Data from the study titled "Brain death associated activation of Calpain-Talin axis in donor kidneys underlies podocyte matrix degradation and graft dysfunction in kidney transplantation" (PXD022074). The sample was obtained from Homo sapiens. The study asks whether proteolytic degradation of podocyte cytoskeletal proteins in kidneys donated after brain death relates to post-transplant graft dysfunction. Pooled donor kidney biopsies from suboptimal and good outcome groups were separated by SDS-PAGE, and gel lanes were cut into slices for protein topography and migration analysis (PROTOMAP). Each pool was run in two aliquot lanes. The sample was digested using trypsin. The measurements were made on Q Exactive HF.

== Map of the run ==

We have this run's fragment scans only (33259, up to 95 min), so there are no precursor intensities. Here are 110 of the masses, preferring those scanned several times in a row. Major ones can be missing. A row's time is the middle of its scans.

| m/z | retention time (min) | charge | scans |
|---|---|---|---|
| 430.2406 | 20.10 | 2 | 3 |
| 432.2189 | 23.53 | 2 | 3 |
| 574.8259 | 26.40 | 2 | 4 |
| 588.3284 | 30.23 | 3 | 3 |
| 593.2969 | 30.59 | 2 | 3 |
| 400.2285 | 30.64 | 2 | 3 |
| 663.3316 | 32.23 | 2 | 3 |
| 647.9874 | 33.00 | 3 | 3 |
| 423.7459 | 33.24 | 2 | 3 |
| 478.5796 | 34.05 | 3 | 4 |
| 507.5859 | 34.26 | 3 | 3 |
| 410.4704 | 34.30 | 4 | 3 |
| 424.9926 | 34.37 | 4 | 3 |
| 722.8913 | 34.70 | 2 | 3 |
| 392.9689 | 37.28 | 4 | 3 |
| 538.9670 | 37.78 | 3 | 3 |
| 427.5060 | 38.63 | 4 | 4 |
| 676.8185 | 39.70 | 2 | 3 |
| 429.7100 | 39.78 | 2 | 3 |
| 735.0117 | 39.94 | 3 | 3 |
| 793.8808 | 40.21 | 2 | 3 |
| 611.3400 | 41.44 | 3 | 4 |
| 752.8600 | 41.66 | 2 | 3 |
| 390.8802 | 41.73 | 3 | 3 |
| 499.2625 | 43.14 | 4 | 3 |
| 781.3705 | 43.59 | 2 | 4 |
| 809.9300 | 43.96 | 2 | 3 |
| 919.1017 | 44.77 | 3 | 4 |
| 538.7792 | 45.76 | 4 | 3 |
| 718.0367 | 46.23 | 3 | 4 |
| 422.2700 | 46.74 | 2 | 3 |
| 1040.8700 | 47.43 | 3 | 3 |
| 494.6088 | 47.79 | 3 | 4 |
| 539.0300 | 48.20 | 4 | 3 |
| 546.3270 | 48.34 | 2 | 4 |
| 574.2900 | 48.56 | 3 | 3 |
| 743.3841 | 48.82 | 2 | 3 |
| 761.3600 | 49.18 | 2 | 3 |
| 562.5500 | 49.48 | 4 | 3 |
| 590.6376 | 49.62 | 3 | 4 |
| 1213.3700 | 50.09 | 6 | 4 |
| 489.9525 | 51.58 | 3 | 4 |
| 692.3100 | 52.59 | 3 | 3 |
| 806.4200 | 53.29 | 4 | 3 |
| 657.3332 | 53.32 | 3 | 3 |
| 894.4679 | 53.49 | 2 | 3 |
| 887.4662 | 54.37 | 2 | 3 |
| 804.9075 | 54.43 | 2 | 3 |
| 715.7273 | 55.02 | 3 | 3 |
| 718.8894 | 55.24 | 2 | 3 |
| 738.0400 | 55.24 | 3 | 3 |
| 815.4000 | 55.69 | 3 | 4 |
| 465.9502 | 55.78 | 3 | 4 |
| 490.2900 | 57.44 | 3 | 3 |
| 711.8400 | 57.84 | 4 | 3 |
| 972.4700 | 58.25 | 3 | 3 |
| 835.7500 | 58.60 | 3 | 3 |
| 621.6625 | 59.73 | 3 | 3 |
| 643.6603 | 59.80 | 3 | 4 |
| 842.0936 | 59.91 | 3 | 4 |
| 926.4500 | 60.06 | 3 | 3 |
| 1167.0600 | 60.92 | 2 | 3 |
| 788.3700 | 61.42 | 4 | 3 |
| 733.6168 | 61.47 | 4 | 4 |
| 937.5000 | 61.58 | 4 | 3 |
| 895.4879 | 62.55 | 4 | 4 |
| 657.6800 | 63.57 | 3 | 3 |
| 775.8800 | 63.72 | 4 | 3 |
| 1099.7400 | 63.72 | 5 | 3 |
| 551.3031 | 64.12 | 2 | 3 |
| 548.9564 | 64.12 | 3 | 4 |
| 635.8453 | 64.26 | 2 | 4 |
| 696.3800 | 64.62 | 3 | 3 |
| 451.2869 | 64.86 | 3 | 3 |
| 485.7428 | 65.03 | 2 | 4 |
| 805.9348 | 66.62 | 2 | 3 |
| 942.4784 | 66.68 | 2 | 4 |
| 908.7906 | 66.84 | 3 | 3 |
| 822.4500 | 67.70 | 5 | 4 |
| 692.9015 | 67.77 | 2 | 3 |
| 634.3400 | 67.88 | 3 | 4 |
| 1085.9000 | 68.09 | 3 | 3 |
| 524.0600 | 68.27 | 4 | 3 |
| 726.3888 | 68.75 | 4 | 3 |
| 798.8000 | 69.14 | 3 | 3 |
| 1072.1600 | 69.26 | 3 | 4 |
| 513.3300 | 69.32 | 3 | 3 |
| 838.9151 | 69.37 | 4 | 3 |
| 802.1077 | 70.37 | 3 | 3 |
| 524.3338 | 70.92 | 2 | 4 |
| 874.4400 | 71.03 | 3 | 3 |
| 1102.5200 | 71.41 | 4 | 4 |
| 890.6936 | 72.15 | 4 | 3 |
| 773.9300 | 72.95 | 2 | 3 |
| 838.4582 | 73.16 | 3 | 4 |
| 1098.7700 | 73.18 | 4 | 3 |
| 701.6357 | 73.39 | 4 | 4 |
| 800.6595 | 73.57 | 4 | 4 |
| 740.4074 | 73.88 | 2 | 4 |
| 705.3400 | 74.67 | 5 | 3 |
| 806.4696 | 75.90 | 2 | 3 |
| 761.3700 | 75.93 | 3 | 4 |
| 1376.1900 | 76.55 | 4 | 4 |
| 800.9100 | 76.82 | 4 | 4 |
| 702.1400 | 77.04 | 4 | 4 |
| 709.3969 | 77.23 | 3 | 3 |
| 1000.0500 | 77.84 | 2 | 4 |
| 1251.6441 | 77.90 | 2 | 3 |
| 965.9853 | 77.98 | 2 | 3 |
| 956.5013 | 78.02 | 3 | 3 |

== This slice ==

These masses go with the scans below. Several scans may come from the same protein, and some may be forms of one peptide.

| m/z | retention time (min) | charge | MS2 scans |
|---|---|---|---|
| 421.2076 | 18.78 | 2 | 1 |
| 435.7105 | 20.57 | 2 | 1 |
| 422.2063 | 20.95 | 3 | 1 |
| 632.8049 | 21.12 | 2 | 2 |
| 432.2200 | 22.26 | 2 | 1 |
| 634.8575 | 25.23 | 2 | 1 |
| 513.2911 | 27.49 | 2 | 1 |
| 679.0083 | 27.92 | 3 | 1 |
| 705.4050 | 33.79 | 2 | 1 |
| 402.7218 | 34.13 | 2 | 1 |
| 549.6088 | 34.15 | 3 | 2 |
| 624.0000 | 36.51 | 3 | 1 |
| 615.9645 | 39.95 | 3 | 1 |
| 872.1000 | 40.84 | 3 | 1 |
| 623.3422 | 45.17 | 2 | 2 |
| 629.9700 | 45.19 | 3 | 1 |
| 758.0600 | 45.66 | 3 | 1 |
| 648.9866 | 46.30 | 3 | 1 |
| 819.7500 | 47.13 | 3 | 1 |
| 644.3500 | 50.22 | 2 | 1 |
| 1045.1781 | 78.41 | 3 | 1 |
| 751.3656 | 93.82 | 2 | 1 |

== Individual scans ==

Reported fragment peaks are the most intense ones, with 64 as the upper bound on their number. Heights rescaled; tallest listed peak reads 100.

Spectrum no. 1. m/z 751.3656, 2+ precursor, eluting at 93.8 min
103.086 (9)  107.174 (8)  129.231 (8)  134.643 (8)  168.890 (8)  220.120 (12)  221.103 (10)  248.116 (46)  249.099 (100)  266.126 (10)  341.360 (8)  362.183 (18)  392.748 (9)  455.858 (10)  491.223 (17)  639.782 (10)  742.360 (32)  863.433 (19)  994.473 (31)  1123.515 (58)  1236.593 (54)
What it could be:
* QHIEMSTTGWVGR, 90%
Source protein: Dipeptidyl peptidase 4 (DPP4, P27487)
Matched peaks:
b2-NH3: 249.099
y10: 1123.515
y11: 1236.593
b2-H2O: 248.116
precursor-H2O 2+: 742.360
y9: 994.473
y8: 863.433
b3-NH3: 362.183
b4-NH3: 491.223
b2: 266.126

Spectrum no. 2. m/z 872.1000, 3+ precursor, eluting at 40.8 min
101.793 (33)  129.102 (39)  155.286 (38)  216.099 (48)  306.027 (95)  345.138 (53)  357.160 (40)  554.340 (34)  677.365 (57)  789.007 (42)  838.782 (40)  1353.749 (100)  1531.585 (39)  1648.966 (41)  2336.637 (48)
What it could be:
* SQEVVETMC(+57.02)PVPAAATSNVHMVKK with an M+1 precursor, 60%
Source protein: KN motif and ankyrin repeat domain-containing protein 2 (KANK2, Q63ZY3), if the peptide is right
Matched peaks:
y13: 1353.749
y13 2+: 677.365
b3: 345.138
b2: 216.099
internal-C(+57.02)PV: 357.160
y1-H2O: 129.102

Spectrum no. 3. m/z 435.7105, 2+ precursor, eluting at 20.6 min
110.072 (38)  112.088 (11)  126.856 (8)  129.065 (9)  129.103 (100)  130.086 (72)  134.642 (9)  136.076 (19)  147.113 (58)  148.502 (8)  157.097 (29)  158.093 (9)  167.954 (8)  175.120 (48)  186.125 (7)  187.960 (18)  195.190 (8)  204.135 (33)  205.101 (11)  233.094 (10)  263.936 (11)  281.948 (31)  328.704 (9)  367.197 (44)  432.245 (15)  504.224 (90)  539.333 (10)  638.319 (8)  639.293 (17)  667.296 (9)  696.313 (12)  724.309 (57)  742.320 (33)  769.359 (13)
What it could be:
* TMRDYGK, 99%
Source protein: Unconventional myosin-Id (MYO1D, O94832)
Matched peaks:
y1-H2O: 129.103
b4: 504.224
y1-NH3: 130.086
y1: 147.113
b6: 724.309
y3: 367.197
y2: 204.135
Imm-Y: 136.076
y6: 769.359
a6: 696.313
a2: 205.101
Imm-R-NH3: 112.088
b2: 233.094
y5: 638.319
y2-H2O: 186.125

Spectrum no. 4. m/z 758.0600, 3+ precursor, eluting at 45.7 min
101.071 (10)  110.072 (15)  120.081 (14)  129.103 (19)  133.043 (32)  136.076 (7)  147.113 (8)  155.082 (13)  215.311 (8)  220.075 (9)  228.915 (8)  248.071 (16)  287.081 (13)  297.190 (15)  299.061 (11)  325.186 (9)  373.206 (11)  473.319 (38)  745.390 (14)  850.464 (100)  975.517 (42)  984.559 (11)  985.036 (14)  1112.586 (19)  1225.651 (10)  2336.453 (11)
What it could be:
* C(+57.02)SGPGLPLYTLHSSVNDKGLR with an M+1 precursor, 90%
Source protein: Dipeptidyl peptidase 4 (DPP4, P27487)
Matched peaks:
y15 2+: 850.464
y9: 975.517
y4: 473.319
a1: 133.043
y10: 1112.586
b2: 248.071
Imm-H: 110.072
y13 2+: 745.390
internal-GP: 155.082
b3-H2O: 287.081
y11: 1225.651
internal-GPGL: 325.186
a2: 220.075
Imm-Y: 136.076

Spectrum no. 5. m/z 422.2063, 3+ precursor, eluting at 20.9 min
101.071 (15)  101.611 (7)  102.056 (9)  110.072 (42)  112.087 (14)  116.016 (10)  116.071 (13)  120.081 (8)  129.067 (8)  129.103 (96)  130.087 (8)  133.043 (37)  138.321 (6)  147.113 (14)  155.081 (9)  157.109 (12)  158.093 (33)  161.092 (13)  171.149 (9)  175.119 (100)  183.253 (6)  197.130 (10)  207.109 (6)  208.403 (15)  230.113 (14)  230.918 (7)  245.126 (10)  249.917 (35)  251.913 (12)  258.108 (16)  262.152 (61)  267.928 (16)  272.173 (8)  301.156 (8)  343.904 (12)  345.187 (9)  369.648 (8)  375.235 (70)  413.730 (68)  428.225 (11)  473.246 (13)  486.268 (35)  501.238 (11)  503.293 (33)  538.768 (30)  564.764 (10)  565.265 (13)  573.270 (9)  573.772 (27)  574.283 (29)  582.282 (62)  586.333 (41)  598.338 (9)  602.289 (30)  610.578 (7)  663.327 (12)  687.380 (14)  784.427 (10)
What it could be:
* TSRQEC(+57.02)QLSR, 99%
Source protein: KN motif and ankyrin repeat domain-containing protein 2 (KANK2, Q63ZY3)
Matched peaks:
y1: 175.119
y3: 375.235
y9 2+: 582.282
y2: 262.152
Imm-C(cam): 133.043
y4-NH3: 486.268
y1-NH3: 158.093
y4: 503.293
b5: 602.289
y8 2+: 538.768
y9-NH3 2+: 573.772
internal-QE: 258.108
Imm-Q: 101.071
internal-QE-CO: 230.113
Imm-R-NH3: 112.087
a2: 161.092
b4: 473.246
y5: 663.327
y1-H2O: 157.109
internal-SRQE: 501.238
y2-NH3: 245.126
Imm-E: 102.056
b3: 345.187

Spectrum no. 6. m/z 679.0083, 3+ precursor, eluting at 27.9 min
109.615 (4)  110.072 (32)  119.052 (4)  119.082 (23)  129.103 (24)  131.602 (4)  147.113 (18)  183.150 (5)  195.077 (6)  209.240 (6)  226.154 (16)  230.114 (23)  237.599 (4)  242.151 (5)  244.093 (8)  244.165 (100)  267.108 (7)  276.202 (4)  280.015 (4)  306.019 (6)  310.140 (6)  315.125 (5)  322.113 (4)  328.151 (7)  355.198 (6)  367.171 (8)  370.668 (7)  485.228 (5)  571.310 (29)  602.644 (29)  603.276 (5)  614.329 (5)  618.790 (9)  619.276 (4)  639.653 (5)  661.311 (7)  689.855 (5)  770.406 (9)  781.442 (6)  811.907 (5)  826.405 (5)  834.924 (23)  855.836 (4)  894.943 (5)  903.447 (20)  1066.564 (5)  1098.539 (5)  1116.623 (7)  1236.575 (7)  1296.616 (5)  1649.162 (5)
What it could be:
* TQHETTRDPSTPLPTEPK, 90%
Source protein: Solute carrier family 23 member 1 (SLC23A1, Q9UHI7)
Matched peaks:
y2: 244.165
Imm-H: 110.072
y5: 571.310
y1-H2O: 129.103
y15 2+: 834.924
b2: 230.114
y16 2+: 903.447
y1: 147.113
y2-H2O: 226.154
y14 2+: 770.406
b11-H2O 2+: 618.790
b3: 367.171
internal-HE: 267.108
b11-H2O: 1236.575
internal-PTE: 328.151
y3-H2O: 355.198
y7: 781.442
internal-PTE-H2O: 310.140
y15-NH3 2+: 826.405
y10: 1066.564
b8 2+: 485.228
y16-NH3 2+: 894.943
b11-NH3 2+: 619.276

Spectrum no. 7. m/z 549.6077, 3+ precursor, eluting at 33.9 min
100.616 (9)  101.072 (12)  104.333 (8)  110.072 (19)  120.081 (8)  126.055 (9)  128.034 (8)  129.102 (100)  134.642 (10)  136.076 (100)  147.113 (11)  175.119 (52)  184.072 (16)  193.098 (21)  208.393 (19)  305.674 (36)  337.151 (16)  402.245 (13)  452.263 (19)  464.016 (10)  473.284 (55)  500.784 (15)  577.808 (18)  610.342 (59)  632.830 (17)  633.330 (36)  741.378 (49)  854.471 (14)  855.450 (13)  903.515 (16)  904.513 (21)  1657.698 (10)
What it could be:
* GSGYQGDKIMHAINR, 99%
Source protein: Dipeptidyl peptidase 4 (DPP4, P27487)
Matched peaks:
Imm-Y: 136.076
y5: 610.342
y4: 473.284
y1: 175.119
y6: 741.378
y11-NH3 2+: 633.330
y5 2+: 305.674
Imm-H: 110.072
y10 2+: 577.808
y11-H2O 2+: 632.830
b3-H2O: 184.072
y7: 854.471
y3: 402.245
Imm-Q: 101.072

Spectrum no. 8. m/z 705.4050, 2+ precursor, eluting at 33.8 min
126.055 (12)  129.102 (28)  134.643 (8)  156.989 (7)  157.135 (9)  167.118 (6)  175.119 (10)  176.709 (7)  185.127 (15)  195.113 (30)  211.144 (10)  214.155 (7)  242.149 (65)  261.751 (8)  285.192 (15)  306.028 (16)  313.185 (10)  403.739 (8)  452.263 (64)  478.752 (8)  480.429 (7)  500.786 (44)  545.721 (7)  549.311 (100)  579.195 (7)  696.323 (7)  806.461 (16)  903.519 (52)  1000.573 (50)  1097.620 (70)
What it could be:
* LAGAPPPPVHAINR, 99%
Source protein: Solute carrier family 23 member 1 (SLC23A1, Q9UHI7)
Matched peaks:
y10 2+: 549.311
y10: 1097.620
b3: 242.149
y8 2+: 452.263
y8: 903.519
y9: 1000.573
y9 2+: 500.786
internal-PP: 195.113
y7: 806.461
a4: 285.192
b2: 185.127
b4: 313.185
y1: 175.119
a2: 157.135
y7 2+: 403.739
a3: 214.155
b2-H2O: 167.118

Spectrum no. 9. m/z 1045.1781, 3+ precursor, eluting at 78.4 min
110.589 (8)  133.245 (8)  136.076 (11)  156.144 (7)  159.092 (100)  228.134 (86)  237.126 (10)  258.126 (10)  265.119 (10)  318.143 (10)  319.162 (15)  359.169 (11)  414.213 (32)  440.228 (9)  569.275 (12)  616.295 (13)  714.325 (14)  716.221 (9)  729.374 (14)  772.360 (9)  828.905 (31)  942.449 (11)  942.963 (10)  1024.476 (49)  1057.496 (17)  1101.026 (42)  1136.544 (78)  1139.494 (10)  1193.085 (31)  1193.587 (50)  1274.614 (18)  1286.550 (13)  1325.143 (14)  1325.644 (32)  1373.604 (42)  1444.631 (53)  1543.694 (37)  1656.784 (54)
What it could be:
* LNWATYLASTENIIVASFDGRGSGYQGDK, 99%
Source protein: Dipeptidyl peptidase 4 (DPP4, P27487)
Matched peaks:
Imm-W: 159.092
b2: 228.134
y22 2+: 1136.544
y16: 1656.784
y14: 1444.631
y23 2+ isotope: 1193.587
y10: 1024.476
y13: 1373.604
y21 2+: 1101.026
y15: 1543.694
b3: 414.213
y25 2+ isotope: 1325.644
y16 2+: 828.905
y23 2+: 1193.085
y24 2+: 1274.614
y20 2+: 1057.496
y3: 319.162
y25 2+: 1325.143
y14-NH3 2+: 714.325
y12: 1286.550
b5-NH3: 569.275
Imm-Y: 136.076
y18 2+: 942.449
internal-WAT: 359.169
y11: 1139.494
internal-TY: 265.119
y15 2+: 772.360

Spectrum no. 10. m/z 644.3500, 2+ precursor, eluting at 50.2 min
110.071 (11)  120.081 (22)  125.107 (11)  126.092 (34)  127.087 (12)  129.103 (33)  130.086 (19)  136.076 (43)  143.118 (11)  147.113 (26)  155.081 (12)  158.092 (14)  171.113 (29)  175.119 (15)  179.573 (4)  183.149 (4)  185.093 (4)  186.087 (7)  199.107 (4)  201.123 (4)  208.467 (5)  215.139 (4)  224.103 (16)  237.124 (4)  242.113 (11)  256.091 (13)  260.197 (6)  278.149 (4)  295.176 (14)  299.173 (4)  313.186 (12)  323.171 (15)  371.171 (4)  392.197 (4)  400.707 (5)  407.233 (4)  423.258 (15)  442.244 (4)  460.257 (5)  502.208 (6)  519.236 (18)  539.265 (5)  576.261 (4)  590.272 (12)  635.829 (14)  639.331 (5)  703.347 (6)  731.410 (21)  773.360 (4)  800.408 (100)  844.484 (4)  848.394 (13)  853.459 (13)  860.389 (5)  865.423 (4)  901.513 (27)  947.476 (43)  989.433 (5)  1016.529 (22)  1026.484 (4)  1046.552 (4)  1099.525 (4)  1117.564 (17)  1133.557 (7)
What it could be:
* (+42.01)-KTYTLTDYLK, 90%
Source protein: Dipeptidyl peptidase 4 (DPP4, P27487)
Matched peaks:
Imm-Y: 136.076
y1-H2O: 129.103
b1: 171.113
y1: 147.113
y8: 1016.529
y1-NH3: 130.086
b4-NH3: 519.236
y9: 1117.564
y3: 423.258
precursor-NH3 2+: 635.829
y7: 853.459
b7-NH3: 848.394
a1: 143.118
y2: 260.197
y5: 639.331
a3: 407.233
b7: 865.423

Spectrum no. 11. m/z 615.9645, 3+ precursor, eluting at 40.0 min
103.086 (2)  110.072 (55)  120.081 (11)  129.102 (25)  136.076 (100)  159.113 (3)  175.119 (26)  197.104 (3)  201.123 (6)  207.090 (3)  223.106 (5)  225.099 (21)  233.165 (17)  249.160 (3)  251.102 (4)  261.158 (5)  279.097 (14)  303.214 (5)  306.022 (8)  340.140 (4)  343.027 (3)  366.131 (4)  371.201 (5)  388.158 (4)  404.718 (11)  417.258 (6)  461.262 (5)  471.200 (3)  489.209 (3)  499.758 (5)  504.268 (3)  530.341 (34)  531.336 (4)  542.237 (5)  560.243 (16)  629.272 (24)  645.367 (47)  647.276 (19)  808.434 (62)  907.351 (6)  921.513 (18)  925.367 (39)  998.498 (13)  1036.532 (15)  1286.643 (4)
What it could be:
* HSYTASYDIYDLNKR, 99%
Source protein: Dipeptidyl peptidase 4 (DPP4, P27487)
Matched peaks:
Imm-Y: 136.076
y6: 808.434
Imm-H: 110.072
y5: 645.367
b8: 925.367
y4: 530.341
y1: 175.119
b6-H2O: 629.272
b2: 225.099
b6: 647.276
y7: 921.513
b5: 560.243
y8: 1036.532
internal-YD: 279.097
y6 2+: 404.718
y3: 417.258
b8-H2O: 907.351
internal-SY-CO: 223.106
b5-H2O: 542.237
y2: 303.214
y7 2+: 461.262
internal-SY: 251.102
internal-SYD: 366.131
b3: 388.158
y10: 1286.643
b4: 489.209
a2: 197.104
b4-H2O: 471.200
b2-H2O: 207.090

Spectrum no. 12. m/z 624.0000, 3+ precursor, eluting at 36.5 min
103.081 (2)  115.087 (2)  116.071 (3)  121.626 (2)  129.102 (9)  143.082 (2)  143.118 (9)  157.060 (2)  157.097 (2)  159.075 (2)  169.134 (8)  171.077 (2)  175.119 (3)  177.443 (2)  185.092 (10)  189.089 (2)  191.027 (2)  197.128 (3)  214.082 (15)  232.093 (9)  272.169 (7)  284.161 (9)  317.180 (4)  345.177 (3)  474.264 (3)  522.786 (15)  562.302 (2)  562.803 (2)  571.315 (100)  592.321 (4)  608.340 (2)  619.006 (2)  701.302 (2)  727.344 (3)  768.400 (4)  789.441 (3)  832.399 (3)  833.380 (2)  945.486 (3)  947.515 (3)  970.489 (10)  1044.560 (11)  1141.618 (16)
What it could be:
* SSGLSTPVPPSAGHLAHVR, 90%
Source protein: KN motif and ankyrin repeat domain-containing protein 2 (KANK2, Q63ZY3)
Matched peaks:
y11 2+: 571.315
y11: 1141.618
b3-H2O: 214.082
y10 2+: 522.786
y10: 1044.560
internal-PS: 185.092
b3: 232.093
internal-PV-CO: 169.134
a4: 317.180
internal-PV: 197.128
y9 2+: 474.264
y1: 175.119
b4: 345.177
y7: 789.441
y9: 947.515
internal-ST-H2O: 171.077
y11-NH3 2+: 562.803
b2-H2O: 157.060
internal-PS-CO: 157.097
internal-ST: 189.089
y11-H2O 2+: 562.302
internal-SA: 159.075

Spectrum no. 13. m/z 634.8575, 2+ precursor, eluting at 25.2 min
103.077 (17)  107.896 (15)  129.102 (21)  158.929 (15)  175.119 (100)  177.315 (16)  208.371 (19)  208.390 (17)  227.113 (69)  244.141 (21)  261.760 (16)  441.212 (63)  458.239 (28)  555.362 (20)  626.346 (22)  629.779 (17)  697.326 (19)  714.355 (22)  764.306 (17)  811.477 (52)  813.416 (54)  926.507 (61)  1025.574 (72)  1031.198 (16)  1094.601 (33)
What it could be:
* SRVIVQQPGER, 99%
Source protein: Unconventional myosin-Id (MYO1D, O94832)
Matched peaks:
y1: 175.119
y9: 1025.574
b2-NH3: 227.113
y4-NH3: 441.212
y8: 926.507
y7: 813.416
b7: 811.477
b10: 1094.601
y4: 458.239
precursor-NH3 2+: 626.346
y6: 714.355
b2: 244.141
b5: 555.362
y6-NH3: 697.326

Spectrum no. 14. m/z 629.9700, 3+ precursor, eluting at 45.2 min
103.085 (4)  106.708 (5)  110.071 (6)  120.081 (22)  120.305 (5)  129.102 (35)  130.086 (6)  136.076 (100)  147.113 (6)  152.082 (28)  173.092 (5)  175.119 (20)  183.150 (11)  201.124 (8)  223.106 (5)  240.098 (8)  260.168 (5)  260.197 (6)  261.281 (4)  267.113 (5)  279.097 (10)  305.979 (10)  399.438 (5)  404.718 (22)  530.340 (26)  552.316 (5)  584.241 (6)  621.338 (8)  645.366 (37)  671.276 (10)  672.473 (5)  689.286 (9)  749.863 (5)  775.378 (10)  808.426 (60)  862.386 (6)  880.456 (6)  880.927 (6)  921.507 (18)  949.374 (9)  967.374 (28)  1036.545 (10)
Compared with scan 11, this peptide measures about 42.02 Da heavier. Shared peaks include scan 11's y1, y4, y5, y6, y6 2+, y7 and y8. Moved by the same mass: that scan's b2 to 267.113, b6 to 689.286, b8 to 967.374.
What it could be:
* (+42.01)-HSYTASYDIYDLNKR, 75%
Source protein: Dipeptidyl peptidase 4 (DPP4, P27487), if the peptide is right
Matched peaks:
Imm-Y: 136.076
y6: 808.426
y5: 645.366
a1: 152.082
b8: 967.374
y4: 530.340
y6 2+: 404.718
y1: 175.119
y7: 921.507
b6-H2O: 671.276
internal-YD: 279.097
y8: 1036.545
b6: 689.286
b8-H2O: 949.374
Imm-H: 110.071
b5-H2O: 584.241
b2: 267.113
internal-TA: 173.092

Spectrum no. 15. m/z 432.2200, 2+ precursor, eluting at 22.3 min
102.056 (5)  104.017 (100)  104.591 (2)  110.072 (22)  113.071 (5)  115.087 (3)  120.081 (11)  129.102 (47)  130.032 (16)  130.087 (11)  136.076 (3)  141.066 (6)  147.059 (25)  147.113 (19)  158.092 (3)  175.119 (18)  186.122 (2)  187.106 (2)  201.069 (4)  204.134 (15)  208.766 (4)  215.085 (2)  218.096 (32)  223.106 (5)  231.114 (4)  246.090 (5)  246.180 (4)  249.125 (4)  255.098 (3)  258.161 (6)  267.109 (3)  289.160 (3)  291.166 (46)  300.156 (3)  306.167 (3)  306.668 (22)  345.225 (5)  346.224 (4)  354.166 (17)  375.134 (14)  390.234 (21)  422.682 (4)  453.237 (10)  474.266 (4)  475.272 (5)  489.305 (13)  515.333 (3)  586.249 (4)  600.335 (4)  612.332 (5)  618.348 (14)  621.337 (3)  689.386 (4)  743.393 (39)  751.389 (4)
What it could be:
* NMEQTIK, 35%
Source protein: Myosin-6 (MYH6, P13533) (or a close relative), if the peptide is right
Matched peaks:
y1-H2O: 129.102
a2: 218.096
y1: 147.113
y5: 618.348
b3: 375.134
y4: 489.305
y1-NH3: 130.087
b2: 246.090
Imm-E: 102.056
y5-H2O: 600.335

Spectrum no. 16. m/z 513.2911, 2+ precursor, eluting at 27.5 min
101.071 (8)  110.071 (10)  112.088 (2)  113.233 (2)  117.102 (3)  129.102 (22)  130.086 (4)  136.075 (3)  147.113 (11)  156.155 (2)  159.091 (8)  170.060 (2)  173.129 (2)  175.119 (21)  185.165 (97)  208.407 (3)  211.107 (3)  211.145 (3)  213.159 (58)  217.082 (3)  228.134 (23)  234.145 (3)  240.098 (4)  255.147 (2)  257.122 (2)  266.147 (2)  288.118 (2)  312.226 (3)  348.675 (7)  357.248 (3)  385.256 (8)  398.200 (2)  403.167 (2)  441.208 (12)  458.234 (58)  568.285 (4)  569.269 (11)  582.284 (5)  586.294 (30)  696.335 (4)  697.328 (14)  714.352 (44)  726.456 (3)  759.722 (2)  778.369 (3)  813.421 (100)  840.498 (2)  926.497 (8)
Relative to scan 13, this peptide measures about 243.13 Da lighter. The peaks in common include scan 13's y1, y4, y6, y7 and y8. Moved by the same mass: that scan's b5 to 312.226 (b3 here).
What it could be:
* VIVQQPGER, 99%
Source protein: Unconventional myosin-Id (MYO1D, O94832)
Matched peaks:
y7: 813.421
a2: 185.165
y4: 458.234
b2: 213.159
y6: 714.352
y5: 586.294
internal-VQ: 228.134
y1: 175.119
y6-NH3: 697.328
y4-NH3: 441.208
y5-NH3: 569.269
y8: 926.497
Imm-Q: 101.071
y6-H2O 2+: 348.675
y6-H2O: 696.335
y5-H2O: 568.285
b3: 312.226
internal-QQ: 257.122
Imm-R-NH3: 112.088

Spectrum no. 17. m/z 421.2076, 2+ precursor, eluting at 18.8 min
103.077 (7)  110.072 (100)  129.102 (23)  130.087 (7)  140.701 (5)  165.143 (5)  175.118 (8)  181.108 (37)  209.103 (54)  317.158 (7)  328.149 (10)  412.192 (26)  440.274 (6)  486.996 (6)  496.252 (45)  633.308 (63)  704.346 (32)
What it could be:
* HAHFSSR, 99%
Source protein: Unconventional myosin-Id (MYO1D, O94832)
Matched peaks:
Imm-H: 110.072
y5: 633.308
b2: 209.103
y4: 496.252
a2: 181.108
y6: 704.346
b3-H2O: 328.149
y1: 175.118
y5 2+: 317.158

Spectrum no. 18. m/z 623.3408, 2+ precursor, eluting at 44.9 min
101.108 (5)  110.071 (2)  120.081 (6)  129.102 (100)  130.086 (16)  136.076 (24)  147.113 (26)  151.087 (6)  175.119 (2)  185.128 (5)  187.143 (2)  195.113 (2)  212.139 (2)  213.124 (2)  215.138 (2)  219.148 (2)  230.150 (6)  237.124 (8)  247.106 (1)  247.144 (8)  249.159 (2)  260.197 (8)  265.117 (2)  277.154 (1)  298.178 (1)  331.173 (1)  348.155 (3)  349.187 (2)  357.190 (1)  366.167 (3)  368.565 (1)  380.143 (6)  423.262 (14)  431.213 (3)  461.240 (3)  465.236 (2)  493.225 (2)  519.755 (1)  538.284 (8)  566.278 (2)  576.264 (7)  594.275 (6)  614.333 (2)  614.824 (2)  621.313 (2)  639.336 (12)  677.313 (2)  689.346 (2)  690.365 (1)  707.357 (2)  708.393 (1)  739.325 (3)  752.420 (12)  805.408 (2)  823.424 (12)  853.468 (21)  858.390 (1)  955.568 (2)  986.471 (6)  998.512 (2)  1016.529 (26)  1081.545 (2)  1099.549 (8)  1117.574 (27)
Against scan 10, the neutral mass is about 42.02 Da lighter. The peaks in common include scan 10's y1, y2, y3, y5, y7, y8 and y9. Moved by the same mass: scan 10's b7 to 823.424.
What it could be:
* KTYTLTDYLK, 99%
Source protein: Dipeptidyl peptidase 4 (DPP4, P27487)
Matched peaks:
y1-H2O: 129.102
y9: 1117.574
y1: 147.113
y8: 1016.529
Imm-Y: 136.076
y7: 853.468
y1-NH3: 130.086
y3: 423.262
y6: 752.420
b7: 823.424
y5: 639.336
y2: 260.197
y4: 538.284
internal-TY-CO: 237.124
b2: 230.150
internal-TDY: 380.143
a1: 101.108
internal-TLTD: 431.213
internal-TYT: 366.167
internal-TYT-H2O: 348.155
internal-TY: 265.117
precursor-H2O 2+: 614.333
internal-YL-CO: 249.159
precursor-NH3 2+: 614.824
b2-H2O: 212.139
b2-NH3: 213.124
y8-H2O: 998.512
b7-H2O: 805.408
internal-TL: 215.138
internal-TL-CO: 187.143
b9-H2O: 1081.545
b6: 708.393
internal-TY-H2O: 247.106
internal-YL: 277.154

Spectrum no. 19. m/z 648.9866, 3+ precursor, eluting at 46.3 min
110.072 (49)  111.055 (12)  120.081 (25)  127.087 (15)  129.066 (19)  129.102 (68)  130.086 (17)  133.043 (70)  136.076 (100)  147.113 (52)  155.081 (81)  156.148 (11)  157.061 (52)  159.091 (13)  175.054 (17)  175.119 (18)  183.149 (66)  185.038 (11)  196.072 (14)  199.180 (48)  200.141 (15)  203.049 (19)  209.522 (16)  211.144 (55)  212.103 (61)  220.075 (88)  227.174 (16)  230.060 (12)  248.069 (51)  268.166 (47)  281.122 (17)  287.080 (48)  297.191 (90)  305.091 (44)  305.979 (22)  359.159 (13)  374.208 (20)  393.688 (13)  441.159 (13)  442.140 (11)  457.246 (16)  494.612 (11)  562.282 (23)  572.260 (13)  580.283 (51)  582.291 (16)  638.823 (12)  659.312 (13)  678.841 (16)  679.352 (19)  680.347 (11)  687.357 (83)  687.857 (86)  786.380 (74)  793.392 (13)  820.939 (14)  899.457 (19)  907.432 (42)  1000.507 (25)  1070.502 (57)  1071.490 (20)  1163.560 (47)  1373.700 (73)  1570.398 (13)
What it could be:
* C(+57.02)SGPGLPLYTLHSSVNDK, 99%
Source protein: Dipeptidyl peptidase 4 (DPP4, P27487)
Matched peaks:
Imm-Y: 136.076
a2: 220.075
y12 2+ isotope: 687.857
y12 2+: 687.357
internal-GP: 155.081
y7: 786.380
y12: 1373.700
a1: 133.043
y1-H2O: 129.102
internal-LP-CO: 183.149
internal-GPG: 212.103
internal-LP: 211.144
y1: 147.113
b2: 248.069
Imm-H: 110.072
b3-H2O: 287.080
internal-PGL: 268.166
y10: 1163.560
b3: 305.091
y9: 1000.507
y5: 562.282
internal-PLY: 374.208
y8: 899.457
y1-NH3: 130.086
y10 2+: 582.291
y12-NH3 2+: 678.841
y4-H2O: 457.246
internal-GP-CO: 127.087
y15 2+: 820.939
b5-H2O: 441.159
y3-NH3: 359.159
y7 2+: 393.688
b2-H2O: 230.060
y11 2+: 638.823
Probable co-eluting peptide: LLYNNVSNFGR (2+, m/z 648.84): y1 175.119, b2 227.174, y5 580.283, y6 679.352, y7 793.392, y8 907.432, y9 1070.502

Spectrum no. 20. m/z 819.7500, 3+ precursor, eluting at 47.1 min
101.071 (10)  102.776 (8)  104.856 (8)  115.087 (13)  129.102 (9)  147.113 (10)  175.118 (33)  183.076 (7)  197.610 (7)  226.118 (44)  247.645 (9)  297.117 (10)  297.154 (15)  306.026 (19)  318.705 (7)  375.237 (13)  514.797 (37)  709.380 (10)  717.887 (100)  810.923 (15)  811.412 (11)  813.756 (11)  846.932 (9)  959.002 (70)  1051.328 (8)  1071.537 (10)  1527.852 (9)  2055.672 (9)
What it could be:
* QADPQPQAWPPPDSPVRVDTVR with an M+1 precursor, 85%
Source protein: KN motif and ankyrin repeat domain-containing protein 2 (KANK2, Q63ZY3)
Matched peaks:
y13 2+: 717.887
y17 2+: 959.002
internal-PQ: 226.118
y9 2+: 514.797
y1: 175.118
y14 2+: 810.923
internal-PQA: 297.154
y3: 375.237
b3-H2O: 297.117
y13-NH3 2+: 709.380
a1: 101.071
b2-NH3: 183.076

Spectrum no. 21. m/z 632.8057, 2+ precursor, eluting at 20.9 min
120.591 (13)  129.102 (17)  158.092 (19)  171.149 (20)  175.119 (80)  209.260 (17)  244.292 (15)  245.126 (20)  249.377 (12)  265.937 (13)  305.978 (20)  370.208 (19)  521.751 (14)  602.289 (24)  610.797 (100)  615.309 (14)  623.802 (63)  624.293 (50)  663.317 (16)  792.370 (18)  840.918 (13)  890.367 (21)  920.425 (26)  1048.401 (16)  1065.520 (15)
The same neutral mass as scan 5, in a different charge state and at about the same time. The peaks in common include that scan's b5, y1 and y5.
What it could be:
* TSRQEC(+57.02)QLSR, 99%
Source protein: KN motif and ankyrin repeat domain-containing protein 2 (KANK2, Q63ZY3)
Matched peaks:
y1: 175.119
precursor-H2O 2+: 623.802
precursor-NH3 2+: 624.293
y7: 920.425
b5: 602.289
b7: 890.367
y2-NH3: 245.126
y1-NH3: 158.092
y6: 792.370
y5: 663.317

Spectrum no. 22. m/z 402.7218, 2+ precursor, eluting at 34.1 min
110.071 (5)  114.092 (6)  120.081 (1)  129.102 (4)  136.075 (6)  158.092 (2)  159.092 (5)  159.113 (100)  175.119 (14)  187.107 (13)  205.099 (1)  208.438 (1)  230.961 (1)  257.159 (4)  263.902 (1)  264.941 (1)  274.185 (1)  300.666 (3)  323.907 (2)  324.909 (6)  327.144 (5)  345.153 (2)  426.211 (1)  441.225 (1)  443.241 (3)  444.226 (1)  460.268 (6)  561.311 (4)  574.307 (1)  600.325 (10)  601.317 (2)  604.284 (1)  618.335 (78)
What it could be:
* SVGTWVR, 99%
Source protein: KN motif and ankyrin repeat domain-containing protein 2 (KANK2, Q63ZY3)
Matched peaks:
a2: 159.113
y5: 618.335
y1: 175.119
b2: 187.107
y5-H2O: 600.325
y3: 460.268
internal-GTW-H2O: 327.144
Imm-W: 159.092
y4: 561.311
y2-NH3: 257.159
y5-H2O 2+: 300.666
y3-NH3: 443.241
y5-NH3: 601.317
internal-GTW: 345.153
y1-NH3: 158.092
y2: 274.185
internal-VGTW: 444.226

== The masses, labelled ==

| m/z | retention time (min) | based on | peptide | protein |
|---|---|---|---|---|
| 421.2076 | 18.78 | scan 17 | HAHFSSR | MYO1D |
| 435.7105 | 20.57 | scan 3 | TMRDYGK | MYO1D |
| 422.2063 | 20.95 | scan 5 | TSRQEC(+57.02)QLSR | KANK2 |
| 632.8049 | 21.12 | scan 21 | TSRQEC(+57.02)QLSR | KANK2 |
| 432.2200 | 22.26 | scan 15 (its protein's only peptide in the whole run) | NMEQTIK (only a guess) | MYH6 (or a close relative), if the peptide is right (rests on one peptide) |
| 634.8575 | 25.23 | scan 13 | SRVIVQQPGER | MYO1D |
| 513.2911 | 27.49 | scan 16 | VIVQQPGER | MYO1D |
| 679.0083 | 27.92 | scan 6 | TQHETTRDPSTPLPTEPK | SLC23A1 |
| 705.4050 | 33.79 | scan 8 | LAGAPPPPVHAINR | SLC23A1 |
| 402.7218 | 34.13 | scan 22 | SVGTWVR | KANK2 |
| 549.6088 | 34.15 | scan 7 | GSGYQGDKIMHAINR | DPP4 |
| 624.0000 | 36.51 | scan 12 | SSGLSTPVPPSAGHLAHVR | KANK2 |
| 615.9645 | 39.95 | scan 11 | HSYTASYDIYDLNKR | DPP4 |
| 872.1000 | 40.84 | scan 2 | SQEVVETMC(+57.02)PVPAAATSNVHMVKK with an M+1 precursor (uncertain) | KANK2, if the peptide is right |
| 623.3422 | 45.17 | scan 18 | KTYTLTDYLK | DPP4 |
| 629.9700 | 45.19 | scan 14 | (+42.01)-HSYTASYDIYDLNKR (uncertain) | DPP4, if the peptide is right |
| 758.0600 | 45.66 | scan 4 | C(+57.02)SGPGLPLYTLHSSVNDKGLR with an M+1 precursor | DPP4 |
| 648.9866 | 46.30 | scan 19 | C(+57.02)SGPGLPLYTLHSSVNDK | DPP4 |
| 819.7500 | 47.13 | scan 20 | QADPQPQAWPPPDSPVRVDTVR with an M+1 precursor | KANK2 |
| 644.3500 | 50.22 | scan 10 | (+42.01)-KTYTLTDYLK | DPP4 |
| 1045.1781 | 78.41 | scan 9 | LNWATYLASTENIIVASFDGRGSGYQGDK | DPP4 |
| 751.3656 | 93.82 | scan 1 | QHIEMSTTGWVGR | DPP4 |

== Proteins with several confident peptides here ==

- Scans 1, 4, 7, 9, 10, 11, 18 and 19: 7 peptides of Dipeptidyl peptidase 4 (DPP4, P27487). These scans cover residues 41-50, 126-140, 344-356, 472-492 and 561-596 of its 766 residues. Scan 14 may belong here too.
- Scans 3, 13, 16 and 17: 4 peptides of Unconventional myosin-Id (MYO1D, O94832). These scans cover residues 189-199, 482-488 and 752-758 of its 1006 residues.
- Scans 5, 12, 20, 21 and 22: 4 peptides of KN motif and ankyrin repeat domain-containing protein 2 (KANK2, Q63ZY3). These scans cover residues 171-189, 266-272, 310-331 and 557-566 of its 851 residues. Scan 2 may belong here too.
- Scans 6 and 8: 2 peptides of Solute carrier family 23 member 1 (SLC23A1, Q9UHI7). These scans cover residues 11-28 and 345-358 of its 598 residues.